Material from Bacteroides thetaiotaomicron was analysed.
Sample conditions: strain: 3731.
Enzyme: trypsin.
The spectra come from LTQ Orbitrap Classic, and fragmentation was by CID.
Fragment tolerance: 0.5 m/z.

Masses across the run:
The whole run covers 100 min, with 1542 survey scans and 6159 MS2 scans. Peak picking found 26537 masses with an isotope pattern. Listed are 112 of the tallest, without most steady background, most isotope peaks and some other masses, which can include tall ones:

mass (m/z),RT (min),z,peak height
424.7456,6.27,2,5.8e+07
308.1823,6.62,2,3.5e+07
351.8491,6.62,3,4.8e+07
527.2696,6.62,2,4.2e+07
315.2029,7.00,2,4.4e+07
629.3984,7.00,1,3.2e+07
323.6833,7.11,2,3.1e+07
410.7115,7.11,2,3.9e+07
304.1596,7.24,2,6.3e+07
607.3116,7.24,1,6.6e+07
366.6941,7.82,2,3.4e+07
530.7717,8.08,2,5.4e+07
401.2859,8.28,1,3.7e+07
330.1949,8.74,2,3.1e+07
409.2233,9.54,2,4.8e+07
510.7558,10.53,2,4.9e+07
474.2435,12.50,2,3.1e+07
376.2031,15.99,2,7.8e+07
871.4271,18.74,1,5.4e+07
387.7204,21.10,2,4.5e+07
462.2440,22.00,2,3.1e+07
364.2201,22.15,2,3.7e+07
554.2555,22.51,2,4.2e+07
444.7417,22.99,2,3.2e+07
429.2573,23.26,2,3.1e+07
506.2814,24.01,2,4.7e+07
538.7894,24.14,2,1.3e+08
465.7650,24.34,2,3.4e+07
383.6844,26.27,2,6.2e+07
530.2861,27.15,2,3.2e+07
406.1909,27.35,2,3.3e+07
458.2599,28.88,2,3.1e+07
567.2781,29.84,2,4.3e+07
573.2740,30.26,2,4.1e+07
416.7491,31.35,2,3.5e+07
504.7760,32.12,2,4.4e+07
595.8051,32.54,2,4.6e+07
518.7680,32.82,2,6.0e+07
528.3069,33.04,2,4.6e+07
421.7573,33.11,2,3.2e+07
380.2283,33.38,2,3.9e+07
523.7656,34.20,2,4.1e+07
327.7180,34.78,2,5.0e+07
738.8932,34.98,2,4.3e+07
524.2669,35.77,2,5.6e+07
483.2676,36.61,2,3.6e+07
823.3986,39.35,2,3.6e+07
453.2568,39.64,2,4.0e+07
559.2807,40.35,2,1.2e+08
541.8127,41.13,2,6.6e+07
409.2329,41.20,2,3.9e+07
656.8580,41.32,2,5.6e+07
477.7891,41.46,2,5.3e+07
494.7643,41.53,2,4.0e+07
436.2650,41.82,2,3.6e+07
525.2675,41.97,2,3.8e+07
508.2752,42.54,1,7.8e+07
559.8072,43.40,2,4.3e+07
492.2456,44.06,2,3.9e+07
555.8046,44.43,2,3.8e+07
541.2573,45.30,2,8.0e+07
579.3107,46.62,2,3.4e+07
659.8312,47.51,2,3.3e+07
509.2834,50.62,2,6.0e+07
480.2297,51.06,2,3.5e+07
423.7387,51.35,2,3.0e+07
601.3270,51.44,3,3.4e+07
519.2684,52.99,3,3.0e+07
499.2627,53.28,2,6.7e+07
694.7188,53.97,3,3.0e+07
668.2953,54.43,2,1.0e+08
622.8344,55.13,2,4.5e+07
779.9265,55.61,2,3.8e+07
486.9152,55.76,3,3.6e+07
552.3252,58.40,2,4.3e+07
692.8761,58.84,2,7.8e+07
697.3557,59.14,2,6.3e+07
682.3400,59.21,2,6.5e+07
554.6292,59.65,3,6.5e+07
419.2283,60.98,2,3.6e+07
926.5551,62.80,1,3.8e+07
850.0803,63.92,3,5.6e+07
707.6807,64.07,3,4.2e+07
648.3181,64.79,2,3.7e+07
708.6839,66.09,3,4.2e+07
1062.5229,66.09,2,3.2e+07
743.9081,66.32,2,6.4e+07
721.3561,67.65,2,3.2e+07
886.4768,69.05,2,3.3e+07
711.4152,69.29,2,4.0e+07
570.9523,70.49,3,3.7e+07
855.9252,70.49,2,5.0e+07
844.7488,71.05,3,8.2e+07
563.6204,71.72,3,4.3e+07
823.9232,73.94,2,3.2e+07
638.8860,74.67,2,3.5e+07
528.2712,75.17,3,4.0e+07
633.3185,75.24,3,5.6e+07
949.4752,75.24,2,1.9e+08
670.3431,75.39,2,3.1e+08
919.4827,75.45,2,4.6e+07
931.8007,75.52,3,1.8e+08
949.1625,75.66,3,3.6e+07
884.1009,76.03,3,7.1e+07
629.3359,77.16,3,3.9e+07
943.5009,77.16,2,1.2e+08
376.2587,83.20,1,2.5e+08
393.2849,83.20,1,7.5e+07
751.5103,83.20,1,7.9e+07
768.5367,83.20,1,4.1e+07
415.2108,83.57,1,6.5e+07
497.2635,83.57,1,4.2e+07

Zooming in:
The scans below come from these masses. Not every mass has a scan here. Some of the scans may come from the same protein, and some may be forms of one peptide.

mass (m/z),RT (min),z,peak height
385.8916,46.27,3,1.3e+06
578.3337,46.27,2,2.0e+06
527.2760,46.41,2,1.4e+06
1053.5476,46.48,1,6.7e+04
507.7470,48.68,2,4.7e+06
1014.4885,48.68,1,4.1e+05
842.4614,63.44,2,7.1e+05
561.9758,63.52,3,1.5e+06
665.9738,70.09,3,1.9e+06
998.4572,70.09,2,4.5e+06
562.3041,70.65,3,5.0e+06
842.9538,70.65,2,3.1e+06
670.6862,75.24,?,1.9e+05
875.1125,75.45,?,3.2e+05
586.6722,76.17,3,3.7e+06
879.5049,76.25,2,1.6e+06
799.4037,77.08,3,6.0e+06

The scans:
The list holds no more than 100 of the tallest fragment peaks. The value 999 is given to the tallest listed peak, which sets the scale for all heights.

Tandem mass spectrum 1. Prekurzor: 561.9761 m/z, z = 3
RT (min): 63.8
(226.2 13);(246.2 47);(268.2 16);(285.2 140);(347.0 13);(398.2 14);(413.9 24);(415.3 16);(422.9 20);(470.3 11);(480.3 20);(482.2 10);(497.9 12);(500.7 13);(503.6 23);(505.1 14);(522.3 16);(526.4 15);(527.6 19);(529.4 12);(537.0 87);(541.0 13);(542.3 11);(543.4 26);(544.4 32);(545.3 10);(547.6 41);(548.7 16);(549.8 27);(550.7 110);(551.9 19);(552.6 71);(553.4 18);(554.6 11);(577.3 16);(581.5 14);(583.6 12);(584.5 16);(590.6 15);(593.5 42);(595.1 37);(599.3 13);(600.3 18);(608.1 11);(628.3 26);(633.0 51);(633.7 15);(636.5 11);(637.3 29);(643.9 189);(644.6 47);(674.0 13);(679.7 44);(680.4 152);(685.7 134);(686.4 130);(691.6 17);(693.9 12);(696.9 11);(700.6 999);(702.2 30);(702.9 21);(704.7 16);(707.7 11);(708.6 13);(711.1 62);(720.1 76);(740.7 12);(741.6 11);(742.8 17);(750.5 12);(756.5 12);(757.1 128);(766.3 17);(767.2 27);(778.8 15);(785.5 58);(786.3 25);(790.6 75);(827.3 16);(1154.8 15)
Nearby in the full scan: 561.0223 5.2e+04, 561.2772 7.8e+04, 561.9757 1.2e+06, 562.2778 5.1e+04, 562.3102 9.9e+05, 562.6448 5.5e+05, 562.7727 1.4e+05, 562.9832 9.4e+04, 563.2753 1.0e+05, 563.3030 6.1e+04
Peaks accounted for:
| m/z | ion |
|---|---|
| 246.2 | y2 |
| 285.2 | b3 |
| 480.3 | y8^2 |
| 537.0 | y9^2 |
| 593.5 | y10^2 |
| 643.9 | y11^2 |
| 700.6 | y12^2 |
| 711.1 | b13-H2O^2 |
| 720.1 | b13^2 |
| 757.1 | y13^2 |
| 785.5 | y14^2 |
Proposed sequence: NGILTLIDEPEKDVK - 0.99

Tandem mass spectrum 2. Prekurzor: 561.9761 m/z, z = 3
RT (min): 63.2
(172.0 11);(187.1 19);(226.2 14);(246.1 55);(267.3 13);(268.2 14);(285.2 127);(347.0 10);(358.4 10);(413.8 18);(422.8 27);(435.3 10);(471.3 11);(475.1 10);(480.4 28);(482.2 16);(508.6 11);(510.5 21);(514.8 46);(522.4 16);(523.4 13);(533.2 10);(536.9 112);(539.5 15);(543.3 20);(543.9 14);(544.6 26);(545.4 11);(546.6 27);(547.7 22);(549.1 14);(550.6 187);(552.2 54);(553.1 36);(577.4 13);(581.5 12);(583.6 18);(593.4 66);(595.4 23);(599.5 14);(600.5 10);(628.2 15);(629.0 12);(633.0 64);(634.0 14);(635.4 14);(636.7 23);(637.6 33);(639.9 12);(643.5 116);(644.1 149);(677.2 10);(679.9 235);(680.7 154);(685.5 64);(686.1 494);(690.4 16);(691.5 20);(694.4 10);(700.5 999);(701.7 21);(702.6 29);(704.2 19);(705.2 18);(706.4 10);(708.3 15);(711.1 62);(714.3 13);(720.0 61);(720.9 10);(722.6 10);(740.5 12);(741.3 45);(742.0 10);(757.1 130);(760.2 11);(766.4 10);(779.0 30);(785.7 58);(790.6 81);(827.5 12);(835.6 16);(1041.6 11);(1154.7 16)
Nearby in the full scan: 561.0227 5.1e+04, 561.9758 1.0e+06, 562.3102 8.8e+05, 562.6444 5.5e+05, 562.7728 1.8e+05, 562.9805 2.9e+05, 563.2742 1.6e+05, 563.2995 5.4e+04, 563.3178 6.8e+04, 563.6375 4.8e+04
Same precursor as scan 1. Shared peaks include that scan's y2, y8^2, y9^2, y10^2, y11^2, y12^2, y13^2 and y14^2.
Peaks accounted for:
| m/z | ion |
|---|---|
| 246.1 | y2 |
| 285.2 | b3 |
| 422.8 | y7^2 |
| 480.4 | y8^2 |
| 536.9 | y9^2 |
| 593.4 | y10^2 |
| 595.4 | b6-NH3 |
| 644.1 | y11^2 |
| 700.5 | y12^2 |
| 711.1 | b13-H2O^2 |
| 720.0 | b13^2 |
| 757.1 | y13^2 |
| 785.7 | y14^2 |
Proposed sequence: NGILTLIDEPEKDVK - 0.99

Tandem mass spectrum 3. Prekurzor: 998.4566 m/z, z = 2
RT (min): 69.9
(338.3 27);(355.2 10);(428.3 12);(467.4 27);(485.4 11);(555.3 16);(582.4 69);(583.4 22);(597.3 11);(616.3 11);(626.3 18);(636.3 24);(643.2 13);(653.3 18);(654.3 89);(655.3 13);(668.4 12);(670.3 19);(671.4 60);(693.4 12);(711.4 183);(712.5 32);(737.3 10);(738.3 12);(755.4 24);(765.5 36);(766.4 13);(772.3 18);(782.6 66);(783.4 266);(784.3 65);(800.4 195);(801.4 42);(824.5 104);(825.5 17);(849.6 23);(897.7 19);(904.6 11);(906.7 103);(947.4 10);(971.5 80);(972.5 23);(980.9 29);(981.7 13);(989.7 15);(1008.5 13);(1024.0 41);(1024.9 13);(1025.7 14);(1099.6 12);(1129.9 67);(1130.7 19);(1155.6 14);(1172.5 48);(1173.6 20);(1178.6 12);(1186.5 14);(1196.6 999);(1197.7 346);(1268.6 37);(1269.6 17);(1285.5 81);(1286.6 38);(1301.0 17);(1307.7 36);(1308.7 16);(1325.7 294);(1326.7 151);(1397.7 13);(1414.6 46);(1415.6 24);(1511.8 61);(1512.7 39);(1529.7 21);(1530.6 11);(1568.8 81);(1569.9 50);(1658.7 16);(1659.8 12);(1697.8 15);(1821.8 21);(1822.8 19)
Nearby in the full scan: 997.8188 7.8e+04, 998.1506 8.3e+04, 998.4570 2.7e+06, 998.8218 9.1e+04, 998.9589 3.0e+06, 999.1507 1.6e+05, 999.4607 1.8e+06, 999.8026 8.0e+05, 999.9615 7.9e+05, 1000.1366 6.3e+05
Peaks accounted for:
| m/z | ion |
|---|---|
| 338.3 | y2 |
| 582.4 | y4 |
| 583.4 | y4 13C |
| 654.3 | b6-NH3 |
| 655.3 | b6-NH3 13C |
| 671.4 | b6 |
| 711.4 | y5 |
| 712.5 | y5 13C |
| 782.6 | b7-H2O |
| 783.4 | b7-NH3 |
| 784.3 | b7-NH3 13C |
| 800.4 | b7 |
| 801.4 | b7 13C |
| 824.5 | y6 |
| 825.5 | y6 13C |
| 849.6 | y13^2 |
| 906.7 | y14^2 |
| 971.5 | y7 |
| 972.5 | y7 13C |
| 1172.5 | b10 |
| 1173.6 | b10 13C |
| 1196.6 | y9 |
| 1197.7 | y9 13C |
| 1268.6 | b11-NH3 |
| 1269.6 | b11-NH3 13C |
| 1285.5 | b11 |
| 1286.6 | b11 13C |
| 1307.7 | y10-H2O |
| 1325.7 | y10 |
| 1326.7 | y10 13C |
| 1529.7 | b13 |
| 1530.6 | b13 13C |
| 1568.8 | y12 |
| 1569.9 | y12 13C |
| 1821.8 | b15 |
| 1822.8 | b15 13C |
Proposed sequence: ALNEGWEPQFIEDEYR - 0.99

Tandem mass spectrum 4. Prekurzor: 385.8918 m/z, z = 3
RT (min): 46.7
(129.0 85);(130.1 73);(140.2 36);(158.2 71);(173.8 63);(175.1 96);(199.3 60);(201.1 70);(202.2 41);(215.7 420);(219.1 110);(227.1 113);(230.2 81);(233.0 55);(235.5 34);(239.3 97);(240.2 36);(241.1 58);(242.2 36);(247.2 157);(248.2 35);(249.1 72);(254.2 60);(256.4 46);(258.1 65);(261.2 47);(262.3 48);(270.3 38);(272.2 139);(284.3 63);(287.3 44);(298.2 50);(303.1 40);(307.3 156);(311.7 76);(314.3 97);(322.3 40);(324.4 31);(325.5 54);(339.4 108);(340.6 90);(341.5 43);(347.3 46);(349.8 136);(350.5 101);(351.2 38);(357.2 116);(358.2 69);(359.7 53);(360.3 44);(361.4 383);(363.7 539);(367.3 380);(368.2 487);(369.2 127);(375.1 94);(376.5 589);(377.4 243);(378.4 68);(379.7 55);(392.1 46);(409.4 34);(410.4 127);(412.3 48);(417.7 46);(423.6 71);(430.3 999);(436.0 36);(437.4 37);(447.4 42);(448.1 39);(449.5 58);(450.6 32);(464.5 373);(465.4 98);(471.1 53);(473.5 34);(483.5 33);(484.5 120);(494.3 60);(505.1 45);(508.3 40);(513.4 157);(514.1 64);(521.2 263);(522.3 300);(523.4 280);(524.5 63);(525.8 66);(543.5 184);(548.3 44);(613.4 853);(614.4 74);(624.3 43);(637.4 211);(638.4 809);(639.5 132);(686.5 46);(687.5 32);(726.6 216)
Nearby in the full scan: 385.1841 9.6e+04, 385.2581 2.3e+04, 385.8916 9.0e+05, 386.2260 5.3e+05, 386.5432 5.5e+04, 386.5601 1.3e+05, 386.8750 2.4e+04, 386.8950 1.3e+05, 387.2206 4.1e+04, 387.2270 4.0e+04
Peaks accounted for:
| m/z | ion |
|---|---|
| 215.7 | y4^2 |
| 272.2 | y5^2 |
| 307.3 | b5^2 |
| 363.7 | b6^2 |
| 430.3 | y4 |
| 484.5 | b4 |
| 543.5 | y5 |
| 613.4 | b5 |
| 614.4 | b5 13C |
| 726.6 | b6 |
Proposed sequence: KLEIEIPEGK - 0.98

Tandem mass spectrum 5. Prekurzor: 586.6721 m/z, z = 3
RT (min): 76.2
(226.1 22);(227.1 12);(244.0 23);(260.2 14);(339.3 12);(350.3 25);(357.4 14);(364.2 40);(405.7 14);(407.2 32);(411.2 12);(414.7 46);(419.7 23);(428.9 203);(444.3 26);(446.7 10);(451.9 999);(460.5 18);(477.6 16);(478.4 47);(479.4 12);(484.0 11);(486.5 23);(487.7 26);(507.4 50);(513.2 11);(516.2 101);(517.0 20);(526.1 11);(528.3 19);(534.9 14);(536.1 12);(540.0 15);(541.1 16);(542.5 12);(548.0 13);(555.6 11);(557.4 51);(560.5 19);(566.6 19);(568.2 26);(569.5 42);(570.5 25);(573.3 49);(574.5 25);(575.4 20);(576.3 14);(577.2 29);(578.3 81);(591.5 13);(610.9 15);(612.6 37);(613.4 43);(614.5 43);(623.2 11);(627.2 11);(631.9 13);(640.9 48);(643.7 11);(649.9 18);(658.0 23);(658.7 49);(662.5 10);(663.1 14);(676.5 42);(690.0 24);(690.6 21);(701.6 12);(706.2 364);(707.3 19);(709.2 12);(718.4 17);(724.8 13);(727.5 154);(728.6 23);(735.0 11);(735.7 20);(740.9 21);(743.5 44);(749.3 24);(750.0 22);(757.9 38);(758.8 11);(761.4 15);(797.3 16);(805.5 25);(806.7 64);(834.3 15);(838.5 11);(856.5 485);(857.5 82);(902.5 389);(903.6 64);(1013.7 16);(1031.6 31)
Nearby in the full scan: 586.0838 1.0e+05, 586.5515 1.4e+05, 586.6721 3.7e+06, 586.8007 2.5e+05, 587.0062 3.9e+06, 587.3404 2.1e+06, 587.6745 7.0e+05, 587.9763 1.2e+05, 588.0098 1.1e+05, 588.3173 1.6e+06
Peaks accounted for:
| m/z | ion |
|---|---|
| 364.2 | b7^2 |
| 407.2 | y3 |
| 428.9 | b8^2 |
| 444.3 | b4 |
| 451.9 | y8^2 |
| 478.4 | y4 |
| 479.4 | y4 13C |
| 516.2 | y9^2 |
| 557.4 | b5 |
| 640.9 | b12^2 |
| 658.0 | y12^2 |
| 676.5 | b13^2 |
| 690.6 | y6 |
| 727.5 | b7 |
| 728.6 | b7 13C |
| 805.5 | y7 |
| 806.7 | b15^2 |
| 856.5 | b8 |
| 857.5 | b8 13C |
| 902.5 | y8 |
| 903.6 | y8 13C |
| 1031.6 | y9 |
Proposed sequence: DKISLGLEPDVLAFLK - 0.99

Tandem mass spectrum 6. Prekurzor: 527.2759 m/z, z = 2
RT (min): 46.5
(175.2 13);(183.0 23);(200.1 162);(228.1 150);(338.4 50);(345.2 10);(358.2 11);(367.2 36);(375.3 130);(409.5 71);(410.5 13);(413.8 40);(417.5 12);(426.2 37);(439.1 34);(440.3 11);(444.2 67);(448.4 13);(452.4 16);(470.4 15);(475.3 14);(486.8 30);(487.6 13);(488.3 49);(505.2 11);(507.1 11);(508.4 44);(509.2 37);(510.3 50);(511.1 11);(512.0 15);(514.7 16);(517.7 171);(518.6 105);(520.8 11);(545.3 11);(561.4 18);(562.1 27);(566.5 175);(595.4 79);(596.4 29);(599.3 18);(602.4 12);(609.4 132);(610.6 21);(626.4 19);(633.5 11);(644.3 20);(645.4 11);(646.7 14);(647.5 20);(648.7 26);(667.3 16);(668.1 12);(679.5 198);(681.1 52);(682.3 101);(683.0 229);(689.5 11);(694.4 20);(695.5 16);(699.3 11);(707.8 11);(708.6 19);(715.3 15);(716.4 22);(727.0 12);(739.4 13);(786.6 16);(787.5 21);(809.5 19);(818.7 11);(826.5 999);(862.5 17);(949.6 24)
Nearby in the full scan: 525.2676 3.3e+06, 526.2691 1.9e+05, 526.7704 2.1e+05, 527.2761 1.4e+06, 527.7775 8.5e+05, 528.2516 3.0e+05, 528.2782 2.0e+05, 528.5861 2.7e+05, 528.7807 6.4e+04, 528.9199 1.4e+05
Peaks accounted for:
| m/z | ion |
|---|---|
| 200.1 | a2 |
| 228.1 | b2 |
| 338.4 | y2 |
| 375.3 | b3 |
| 413.8 | y6^2 |
| 488.3 | b4 |
| 566.5 | y4 |
| 679.5 | y5 |
| 716.4 | b6 |
| 826.5 | y6 |
Proposed sequence: NIFINNYR - 0.99

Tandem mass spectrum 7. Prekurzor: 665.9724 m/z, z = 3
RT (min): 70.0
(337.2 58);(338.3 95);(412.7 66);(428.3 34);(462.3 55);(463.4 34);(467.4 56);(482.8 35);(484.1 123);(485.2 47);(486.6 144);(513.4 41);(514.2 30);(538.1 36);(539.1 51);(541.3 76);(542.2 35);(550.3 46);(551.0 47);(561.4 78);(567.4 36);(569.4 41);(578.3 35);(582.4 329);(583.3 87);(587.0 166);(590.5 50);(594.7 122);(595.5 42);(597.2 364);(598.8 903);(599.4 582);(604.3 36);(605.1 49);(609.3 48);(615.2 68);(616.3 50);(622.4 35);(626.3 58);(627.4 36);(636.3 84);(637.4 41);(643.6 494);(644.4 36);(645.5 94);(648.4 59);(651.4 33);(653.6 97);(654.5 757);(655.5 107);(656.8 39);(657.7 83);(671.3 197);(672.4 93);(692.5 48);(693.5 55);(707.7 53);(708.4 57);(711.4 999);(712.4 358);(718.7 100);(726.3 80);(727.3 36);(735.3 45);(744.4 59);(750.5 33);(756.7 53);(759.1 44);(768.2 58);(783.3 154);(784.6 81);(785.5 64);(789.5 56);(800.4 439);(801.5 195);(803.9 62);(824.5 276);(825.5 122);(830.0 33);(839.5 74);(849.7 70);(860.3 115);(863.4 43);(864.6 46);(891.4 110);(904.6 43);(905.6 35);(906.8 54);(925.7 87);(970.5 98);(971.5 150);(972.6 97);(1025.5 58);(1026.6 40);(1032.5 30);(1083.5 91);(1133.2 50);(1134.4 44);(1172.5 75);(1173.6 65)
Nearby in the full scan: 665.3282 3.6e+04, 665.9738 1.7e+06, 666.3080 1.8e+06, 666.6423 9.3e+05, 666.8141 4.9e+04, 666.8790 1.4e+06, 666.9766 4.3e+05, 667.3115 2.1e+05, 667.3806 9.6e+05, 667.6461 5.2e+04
Same neutral mass as scan 3, in a different charge state and at about the same time. Recurring here: that scan's b6, b7, y2, y4, y5, y6 and y7.
Peaks accounted for:
| m/z | ion |
|---|---|
| 338.3 | y2 |
| 428.3 | b4 |
| 486.6 | y7^2 |
| 550.3 | y8^2 |
| 582.4 | y4 |
| 583.3 | y4 13C |
| 587.0 | b10^2 |
| 598.8 | y9^2 |
| 643.6 | b11^2 |
| 654.5 | y10-H2O^2 |
| 671.3 | b6 |
| 672.4 | b6 13C |
| 711.4 | y5 |
| 712.4 | y5 13C |
| 783.3 | b7-NH3 |
| 800.4 | b7 |
| 801.5 | b7 13C |
| 824.5 | y6 |
| 825.5 | y6 13C |
| 971.5 | y7 |
| 972.6 | y7 13C |
| 1025.5 | b9 |
| 1026.6 | b9 13C |
Proposed sequence: ALNEGWEPQFIEDEYR - 0.99

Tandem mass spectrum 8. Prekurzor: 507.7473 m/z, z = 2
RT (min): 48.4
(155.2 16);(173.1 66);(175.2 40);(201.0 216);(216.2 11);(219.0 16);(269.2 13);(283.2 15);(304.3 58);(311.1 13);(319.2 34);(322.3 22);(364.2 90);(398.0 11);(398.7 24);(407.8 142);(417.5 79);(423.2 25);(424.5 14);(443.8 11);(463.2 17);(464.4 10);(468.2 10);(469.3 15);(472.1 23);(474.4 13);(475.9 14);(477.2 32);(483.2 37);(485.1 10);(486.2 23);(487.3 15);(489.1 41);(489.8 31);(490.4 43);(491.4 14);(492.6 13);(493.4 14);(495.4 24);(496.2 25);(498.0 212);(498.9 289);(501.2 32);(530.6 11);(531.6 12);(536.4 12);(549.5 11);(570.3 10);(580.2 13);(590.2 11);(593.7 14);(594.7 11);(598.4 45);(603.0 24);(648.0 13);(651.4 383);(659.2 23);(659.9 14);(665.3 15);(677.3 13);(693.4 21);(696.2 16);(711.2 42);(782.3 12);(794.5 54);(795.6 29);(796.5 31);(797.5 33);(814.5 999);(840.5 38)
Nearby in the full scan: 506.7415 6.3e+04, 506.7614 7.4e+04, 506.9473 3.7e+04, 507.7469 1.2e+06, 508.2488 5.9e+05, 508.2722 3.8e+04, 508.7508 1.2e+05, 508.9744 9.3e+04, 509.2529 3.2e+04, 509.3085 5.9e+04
Peaks accounted for:
| m/z | ion |
|---|---|
| 173.1 | a2 |
| 175.2 | y1 |
| 201.0 | b2 |
| 304.3 | y2 |
| 364.2 | b3 |
| 407.8 | y6^2 |
| 498.9 | precursor-H2O^2 |
| 598.4 | b5 |
| 651.4 | y5 |
| 693.4 | b6-H2O |
| 796.5 | y6-H2O |
| 797.5 | y6-NH3 |
| 814.5 | y6 |
| 840.5 | b7 |
Proposed sequence: AEYFSLER - 0.99

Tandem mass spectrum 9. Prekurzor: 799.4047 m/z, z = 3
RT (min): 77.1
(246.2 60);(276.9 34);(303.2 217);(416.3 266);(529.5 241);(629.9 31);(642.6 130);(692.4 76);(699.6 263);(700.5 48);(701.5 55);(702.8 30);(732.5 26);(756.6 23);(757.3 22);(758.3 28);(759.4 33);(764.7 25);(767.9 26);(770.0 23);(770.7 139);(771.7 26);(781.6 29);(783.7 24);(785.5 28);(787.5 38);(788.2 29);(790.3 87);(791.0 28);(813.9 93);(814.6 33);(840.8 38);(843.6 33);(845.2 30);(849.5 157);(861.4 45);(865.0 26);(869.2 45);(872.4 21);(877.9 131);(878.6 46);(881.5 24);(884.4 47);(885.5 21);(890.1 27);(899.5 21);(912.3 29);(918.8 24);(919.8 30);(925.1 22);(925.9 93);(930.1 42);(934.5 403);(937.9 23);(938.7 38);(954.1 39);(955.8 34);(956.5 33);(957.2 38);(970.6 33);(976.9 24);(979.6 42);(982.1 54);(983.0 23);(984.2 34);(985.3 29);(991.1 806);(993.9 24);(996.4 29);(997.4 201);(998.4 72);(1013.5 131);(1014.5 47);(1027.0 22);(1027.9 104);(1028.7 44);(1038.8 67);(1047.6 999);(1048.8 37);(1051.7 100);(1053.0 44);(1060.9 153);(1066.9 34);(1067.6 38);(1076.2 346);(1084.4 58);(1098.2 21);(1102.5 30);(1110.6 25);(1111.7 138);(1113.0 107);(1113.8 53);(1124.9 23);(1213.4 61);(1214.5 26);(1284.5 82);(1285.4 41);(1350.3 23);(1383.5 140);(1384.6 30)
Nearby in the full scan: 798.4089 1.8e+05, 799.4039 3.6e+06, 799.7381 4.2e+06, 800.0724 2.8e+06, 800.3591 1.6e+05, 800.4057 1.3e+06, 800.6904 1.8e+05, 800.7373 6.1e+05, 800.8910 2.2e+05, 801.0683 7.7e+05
Peaks accounted for:
| m/z | ion |
|---|---|
| 246.2 | y2 |
| 303.2 | y3 |
| 416.3 | y4 |
| 529.5 | y5 |
| 642.6 | y6 |
| 699.6 | y7 |
| 770.7 | y8 |
| 771.7 | y8 13C |
| 813.9 | b14^2 |
| 849.5 | b15^2 |
| 877.9 | b16^2 or y17-NH3^2 |
| 884.4 | b7 |
| 885.5 | b7 13C |
| 899.5 | y9 |
| 925.9 | b17-H2O^2 or b17-NH3^2 |
| 934.5 | b17^2 |
| 991.1 | b18^2 |
| 997.4 | b8 |
| 998.4 | b8 13C |
| 1013.5 | y10 |
| 1014.5 | y10 13C |
| 1047.6 | b19^2 |
| 1051.7 | y20-H2O^2 |
| 1060.9 | y20^2 |
| 1076.2 | b20^2 |
| 1084.4 | b9 |
| 1111.7 | b21^2 |
| 1284.5 | b11 |
| 1285.4 | b11 13C |
| 1383.5 | b12 |
| 1384.6 | b12 13C |
Proposed sequence: YIFSDEEISEAVNEAGLIIGAR - 0.99

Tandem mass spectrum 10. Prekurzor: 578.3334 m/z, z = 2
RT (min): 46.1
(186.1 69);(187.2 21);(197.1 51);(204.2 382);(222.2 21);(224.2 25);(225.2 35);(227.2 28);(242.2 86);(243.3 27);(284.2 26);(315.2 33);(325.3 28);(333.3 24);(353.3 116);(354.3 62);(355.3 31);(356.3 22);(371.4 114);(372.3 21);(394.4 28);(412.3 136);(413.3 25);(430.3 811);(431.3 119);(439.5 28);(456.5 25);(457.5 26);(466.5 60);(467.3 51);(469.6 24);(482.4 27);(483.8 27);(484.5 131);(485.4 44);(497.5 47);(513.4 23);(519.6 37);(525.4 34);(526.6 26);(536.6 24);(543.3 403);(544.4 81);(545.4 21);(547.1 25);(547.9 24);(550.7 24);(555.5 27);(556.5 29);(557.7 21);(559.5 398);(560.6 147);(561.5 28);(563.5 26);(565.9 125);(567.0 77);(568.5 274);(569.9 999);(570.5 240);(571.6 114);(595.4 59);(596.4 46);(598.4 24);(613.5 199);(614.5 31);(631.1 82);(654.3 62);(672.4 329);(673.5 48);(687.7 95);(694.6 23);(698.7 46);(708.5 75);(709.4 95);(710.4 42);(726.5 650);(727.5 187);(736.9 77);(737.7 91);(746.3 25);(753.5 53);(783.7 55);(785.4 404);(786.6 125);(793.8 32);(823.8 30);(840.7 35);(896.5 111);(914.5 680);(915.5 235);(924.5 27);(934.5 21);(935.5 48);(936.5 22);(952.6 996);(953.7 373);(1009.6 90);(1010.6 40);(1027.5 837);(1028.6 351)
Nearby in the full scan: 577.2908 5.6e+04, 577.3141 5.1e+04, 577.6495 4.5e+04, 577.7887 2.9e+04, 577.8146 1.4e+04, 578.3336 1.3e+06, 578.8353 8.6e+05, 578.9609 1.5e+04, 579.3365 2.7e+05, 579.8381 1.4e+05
Same neutral mass as scan 4, in a different charge state. The peaks in common include scan 4's b4, b5, b6, y4 and y5.
Peaks accounted for:
| m/z | ion |
|---|---|
| 186.1 | y2-H2O |
| 204.2 | y2 |
| 224.2 | b2-H2O |
| 225.2 | b2-NH3 |
| 242.2 | b2 |
| 315.2 | y3-H2O |
| 333.3 | y3 |
| 353.3 | b3-H2O |
| 371.4 | b3 |
| 372.3 | b3 13C |
| 412.3 | b7^2 or y4-H2O |
| 430.3 | y4 |
| 431.3 | y4 13C |
| 484.5 | b4 |
| 485.4 | b4 13C |
| 525.4 | y5-H2O |
| 543.3 | y5 |
| 544.4 | y5 13C |
| 595.4 | b5-H2O |
| 613.5 | b5 |
| 614.5 | b5 13C |
| 672.4 | y6 |
| 673.5 | y6 13C |
| 708.5 | b6-H2O |
| 709.4 | b6-NH3 |
| 710.4 | b6-NH3 13C |
| 726.5 | b6 |
| 727.5 | b6 13C |
| 785.4 | y7 |
| 786.6 | y7 13C |
| 896.5 | y8-H2O |
| 914.5 | y8 |
| 915.5 | y8 13C |
| 934.5 | b8-H2O |
| 952.6 | b8 |
| 953.7 | b8 13C |
| 1009.6 | b9 |
| 1027.5 | y9 |
| 1028.6 | y9 13C |
Proposed sequence: KLEIEIPEGK - 0.99

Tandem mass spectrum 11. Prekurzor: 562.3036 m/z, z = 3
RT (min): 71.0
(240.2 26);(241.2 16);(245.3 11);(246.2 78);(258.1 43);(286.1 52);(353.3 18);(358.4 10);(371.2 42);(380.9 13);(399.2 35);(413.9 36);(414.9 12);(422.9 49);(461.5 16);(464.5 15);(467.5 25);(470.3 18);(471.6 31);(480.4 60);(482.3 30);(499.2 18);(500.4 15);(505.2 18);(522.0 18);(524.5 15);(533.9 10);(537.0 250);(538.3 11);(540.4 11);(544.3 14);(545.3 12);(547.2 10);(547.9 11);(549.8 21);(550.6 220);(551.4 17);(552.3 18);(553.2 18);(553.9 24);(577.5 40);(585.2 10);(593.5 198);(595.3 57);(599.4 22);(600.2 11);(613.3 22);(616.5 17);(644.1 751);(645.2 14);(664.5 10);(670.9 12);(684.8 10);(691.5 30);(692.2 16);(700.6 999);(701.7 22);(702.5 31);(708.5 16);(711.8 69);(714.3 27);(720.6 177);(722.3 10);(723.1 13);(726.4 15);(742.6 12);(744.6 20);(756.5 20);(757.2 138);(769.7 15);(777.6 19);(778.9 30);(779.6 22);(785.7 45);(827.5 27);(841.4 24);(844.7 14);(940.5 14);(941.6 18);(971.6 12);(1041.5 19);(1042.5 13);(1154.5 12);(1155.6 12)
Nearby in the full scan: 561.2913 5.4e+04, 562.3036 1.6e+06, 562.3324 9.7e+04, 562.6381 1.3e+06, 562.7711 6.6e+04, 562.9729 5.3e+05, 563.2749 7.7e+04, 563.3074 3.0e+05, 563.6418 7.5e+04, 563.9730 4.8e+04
Compared with scan 1, the neutral mass is about 0.98 Da heavier. The peaks in common include scan 1's y2, y8^2, y9^2, y10^2, y11^2, y12^2, y13^2 and y14^2.
Peaks accounted for:
| m/z | ion |
|---|---|
| 246.2 | y2 |
| 258.1 | a3 |
| 286.1 | b3 |
| 371.2 | a4 |
| 399.2 | b4 |
| 422.9 | y7^2 |
| 480.4 | y8^2 |
| 482.3 | b5-H2O |
| 537.0 | y9^2 |
| 593.5 | y10^2 |
| 595.3 | b6-H2O |
| 613.3 | b6 |
| 644.1 | y11^2 |
| 691.5 | y12-H2O^2 |
| 700.6 | y12^2 |
| 720.6 | b13^2 |
| 757.2 | y13^2 |
| 785.7 | y14^2 |
| 841.4 | b8 |
Proposed sequence: N(+0.98)GILTLIDEPEKDVK - 0.98

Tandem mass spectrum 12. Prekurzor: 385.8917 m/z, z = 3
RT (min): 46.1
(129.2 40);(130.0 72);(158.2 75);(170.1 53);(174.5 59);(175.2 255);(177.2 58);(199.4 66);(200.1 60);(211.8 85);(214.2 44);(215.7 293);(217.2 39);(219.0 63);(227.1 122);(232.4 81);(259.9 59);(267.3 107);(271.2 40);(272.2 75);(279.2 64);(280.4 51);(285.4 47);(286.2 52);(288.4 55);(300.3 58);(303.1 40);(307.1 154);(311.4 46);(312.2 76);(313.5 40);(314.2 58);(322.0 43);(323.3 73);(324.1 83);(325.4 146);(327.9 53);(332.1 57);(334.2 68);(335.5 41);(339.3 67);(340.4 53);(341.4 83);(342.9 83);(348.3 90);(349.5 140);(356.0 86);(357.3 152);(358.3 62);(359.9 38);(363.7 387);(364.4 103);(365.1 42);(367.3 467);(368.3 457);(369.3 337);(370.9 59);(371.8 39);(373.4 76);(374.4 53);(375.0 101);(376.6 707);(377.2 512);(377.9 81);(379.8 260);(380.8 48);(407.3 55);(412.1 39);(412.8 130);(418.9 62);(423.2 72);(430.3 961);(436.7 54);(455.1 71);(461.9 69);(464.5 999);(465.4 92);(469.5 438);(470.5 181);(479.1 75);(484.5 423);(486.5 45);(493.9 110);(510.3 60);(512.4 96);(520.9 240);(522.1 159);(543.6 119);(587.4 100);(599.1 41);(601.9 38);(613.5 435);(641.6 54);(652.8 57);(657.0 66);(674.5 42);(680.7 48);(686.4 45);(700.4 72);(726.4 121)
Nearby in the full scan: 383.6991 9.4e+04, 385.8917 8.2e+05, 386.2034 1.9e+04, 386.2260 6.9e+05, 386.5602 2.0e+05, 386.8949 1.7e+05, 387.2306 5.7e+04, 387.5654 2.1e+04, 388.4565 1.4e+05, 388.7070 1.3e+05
The same precursor as scan 4. The peaks in common include that scan's b4, b5, b6, b6^2, y4, y4^2 and y5.
Peaks accounted for:
| m/z | ion |
|---|---|
| 215.7 | y4^2 |
| 363.7 | b6^2 |
| 430.3 | y4 |
| 484.5 | b4 |
| 543.6 | y5 |
| 613.5 | b5 |
| 726.4 | b6 |
Proposed sequence: KLEIEIPEGK - 0.80

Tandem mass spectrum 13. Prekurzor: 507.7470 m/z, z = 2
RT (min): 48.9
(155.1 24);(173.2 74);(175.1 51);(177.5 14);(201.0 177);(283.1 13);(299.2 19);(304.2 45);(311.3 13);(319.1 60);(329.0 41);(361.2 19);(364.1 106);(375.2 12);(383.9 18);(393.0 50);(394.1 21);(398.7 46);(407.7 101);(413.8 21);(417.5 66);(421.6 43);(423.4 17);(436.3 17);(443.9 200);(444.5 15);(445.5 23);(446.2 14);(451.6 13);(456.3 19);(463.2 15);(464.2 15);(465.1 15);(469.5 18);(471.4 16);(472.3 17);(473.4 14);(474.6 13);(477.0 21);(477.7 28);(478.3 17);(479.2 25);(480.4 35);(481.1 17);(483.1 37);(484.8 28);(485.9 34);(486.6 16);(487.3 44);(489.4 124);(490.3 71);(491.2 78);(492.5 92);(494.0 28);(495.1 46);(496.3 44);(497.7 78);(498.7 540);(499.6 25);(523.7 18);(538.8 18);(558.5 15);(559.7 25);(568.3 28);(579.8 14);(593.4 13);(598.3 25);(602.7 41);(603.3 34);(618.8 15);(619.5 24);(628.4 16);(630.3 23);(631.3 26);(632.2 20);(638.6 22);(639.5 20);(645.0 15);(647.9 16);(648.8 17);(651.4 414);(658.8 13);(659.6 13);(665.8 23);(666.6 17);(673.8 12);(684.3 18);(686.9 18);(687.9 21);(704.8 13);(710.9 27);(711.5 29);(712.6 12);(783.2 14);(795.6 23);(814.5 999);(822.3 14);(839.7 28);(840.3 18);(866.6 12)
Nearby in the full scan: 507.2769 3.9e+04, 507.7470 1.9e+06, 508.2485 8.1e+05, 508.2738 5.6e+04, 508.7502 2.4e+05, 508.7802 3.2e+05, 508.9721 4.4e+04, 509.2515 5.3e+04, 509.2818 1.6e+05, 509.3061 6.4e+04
The same precursor as scan 8. Recurring here: scan 8's b2, b3, b5, y1, y2, y5, y6 and y6^2.
Peaks accounted for:
| m/z | ion |
|---|---|
| 173.2 | a2 |
| 175.1 | y1 |
| 201.0 | b2 |
| 304.2 | y2 |
| 364.1 | b3 |
| 407.7 | y6^2 |
| 487.3 | y4-NH3 |
| 498.7 | precursor-H2O^2 |
| 598.3 | b5 |
| 651.4 | y5 |
| 711.5 | b6 |
| 712.6 | b6 13C |
| 814.5 | y6 |
Proposed sequence: AEYFSLER - 0.99

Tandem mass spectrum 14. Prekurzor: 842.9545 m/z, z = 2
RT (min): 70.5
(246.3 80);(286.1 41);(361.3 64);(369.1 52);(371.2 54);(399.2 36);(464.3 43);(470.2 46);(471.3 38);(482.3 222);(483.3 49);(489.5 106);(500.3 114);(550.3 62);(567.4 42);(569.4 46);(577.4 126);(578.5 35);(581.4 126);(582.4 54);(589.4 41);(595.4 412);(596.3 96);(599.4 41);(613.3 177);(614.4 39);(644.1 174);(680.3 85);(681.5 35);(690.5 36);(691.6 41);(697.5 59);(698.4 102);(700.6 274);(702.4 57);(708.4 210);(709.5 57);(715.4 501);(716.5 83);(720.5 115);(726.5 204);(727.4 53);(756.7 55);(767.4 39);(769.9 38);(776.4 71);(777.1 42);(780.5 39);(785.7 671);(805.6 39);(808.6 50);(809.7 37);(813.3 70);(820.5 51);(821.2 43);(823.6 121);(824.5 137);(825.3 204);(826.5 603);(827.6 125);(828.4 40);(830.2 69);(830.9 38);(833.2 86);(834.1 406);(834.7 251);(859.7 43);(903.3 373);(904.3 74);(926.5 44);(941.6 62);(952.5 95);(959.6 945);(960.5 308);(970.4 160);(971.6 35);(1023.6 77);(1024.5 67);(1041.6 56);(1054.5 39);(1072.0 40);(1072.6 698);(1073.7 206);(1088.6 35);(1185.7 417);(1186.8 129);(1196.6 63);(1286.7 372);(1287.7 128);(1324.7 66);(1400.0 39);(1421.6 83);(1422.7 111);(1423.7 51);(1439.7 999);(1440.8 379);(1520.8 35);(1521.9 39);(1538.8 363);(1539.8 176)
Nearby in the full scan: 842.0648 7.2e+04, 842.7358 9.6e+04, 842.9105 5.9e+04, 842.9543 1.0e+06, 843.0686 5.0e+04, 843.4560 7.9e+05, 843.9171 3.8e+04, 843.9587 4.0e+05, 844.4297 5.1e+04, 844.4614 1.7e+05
Same neutral mass as scan 11, in a different charge state. Recurring here: scan 11's b3, b4, b6, b13^2, y2, y11^2, y12^2 and y14^2.
Peaks accounted for:
| m/z | ion |
|---|---|
| 246.3 | y2 |
| 286.1 | b3 |
| 361.3 | y3 |
| 371.2 | a4 |
| 399.2 | b4 |
| 482.3 | b5-H2O |
| 489.5 | y4 |
| 500.3 | b5 |
| 595.4 | b6-H2O |
| 613.3 | b6 |
| 614.4 | b6 13C |
| 644.1 | y11^2 |
| 698.4 | a7 or y6-NH3 |
| 700.6 | y12^2 |
| 708.4 | b7-H2O |
| 715.4 | y6 |
| 716.5 | y6 13C |
| 720.5 | b13^2 |
| 726.5 | b7 |
| 727.4 | b7 13C |
| 785.7 | y14^2 |
| 824.5 | b8-NH3 |
| 834.1 | precursor-H2O^2 |
| 834.7 | precursor-NH3^2 |
| 952.5 | b9-H2O |
| 959.6 | y8 |
| 960.5 | y8 13C |
| 970.4 | b9 |
| 971.6 | b9 13C |
| 1054.5 | y9-H2O |
| 1072.6 | y9 |
| 1073.7 | y9 13C |
| 1185.7 | y10 |
| 1186.8 | y10 13C |
| 1196.6 | b11 |
| 1286.7 | y11 |
| 1287.7 | y11 13C |
| 1324.7 | b12 |
| 1422.7 | b13-NH3 |
| 1423.7 | b13-NH3 13C |
| 1439.7 | b13 |
| 1440.8 | b13 13C |
| 1520.8 | b14-H2O |
| 1521.9 | b14-NH3 |
| 1538.8 | b14 |
| 1539.8 | b14 13C |
Proposed sequence: N(+0.98)GILTLIDEPEKDVK - 0.98

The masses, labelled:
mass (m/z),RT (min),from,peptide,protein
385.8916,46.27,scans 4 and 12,KLEIEIPEGK,Uncharacterized protein (A0A174R9Q2)
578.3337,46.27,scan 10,KLEIEIPEGK,Uncharacterized protein (A0A174R9Q2)
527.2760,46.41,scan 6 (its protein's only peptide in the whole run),NIFINNYR,RNA polymerase ECF-type sigma factor (Q8A8H0) (rests on one peptide)
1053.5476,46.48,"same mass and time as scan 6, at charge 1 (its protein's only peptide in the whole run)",NIFINNYR,RNA polymerase ECF-type sigma factor (Q8A8H0) (rests on one peptide)
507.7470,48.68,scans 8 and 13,AEYFSLER,Polysaccharide deacetylase (A0A0P0FRK4)
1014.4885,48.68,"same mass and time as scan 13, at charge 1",AEYFSLER,Polysaccharide deacetylase (A0A0P0FRK4)
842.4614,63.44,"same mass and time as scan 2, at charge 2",NGILTLIDEPEKDVK,Uncharacterized protein (A0A174R9Q2)
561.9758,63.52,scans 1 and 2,NGILTLIDEPEKDVK,Uncharacterized protein (A0A174R9Q2)
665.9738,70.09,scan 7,ALNEGWEPQFIEDEYR,Uncharacterized protein (A0A174R9Q2)
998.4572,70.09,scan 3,ALNEGWEPQFIEDEYR,Uncharacterized protein (A0A174R9Q2)
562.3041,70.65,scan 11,N(+0.98)GILTLIDEPEKDVK,Uncharacterized protein (A0A174R9Q2)
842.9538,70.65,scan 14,N(+0.98)GILTLIDEPEKDVK,Uncharacterized protein (A0A174R9Q2)
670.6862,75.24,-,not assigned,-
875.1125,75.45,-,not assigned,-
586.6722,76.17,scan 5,DKISLGLEPDVLAFLK,Uncharacterized protein (A0A174R9Q2)
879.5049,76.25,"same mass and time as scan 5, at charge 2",DKISLGLEPDVLAFLK,Uncharacterized protein (A0A174R9Q2)
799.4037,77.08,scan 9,YIFSDEEISEAVNEAGLIIGAR,Polysaccharide deacetylase (A0A0P0FRK4)

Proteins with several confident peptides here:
- Scans 1, 2, 3, 4, 5, 7, 10, 11 and 14: 4 peptides of Uncharacterized protein (ERS852557_01714, A0A174R9Q2). These scans cover residues 5-14, 20-34, 57-72 and 79-94 of its 183 residues. Scan 12 may belong here too.
- Scans 8, 9 and 13: 2 peptides of Polysaccharide deacetylase (BatF92_14980, A0A0P0FRK4). These scans cover residues 53-74 and 121-128 of its 158 residues.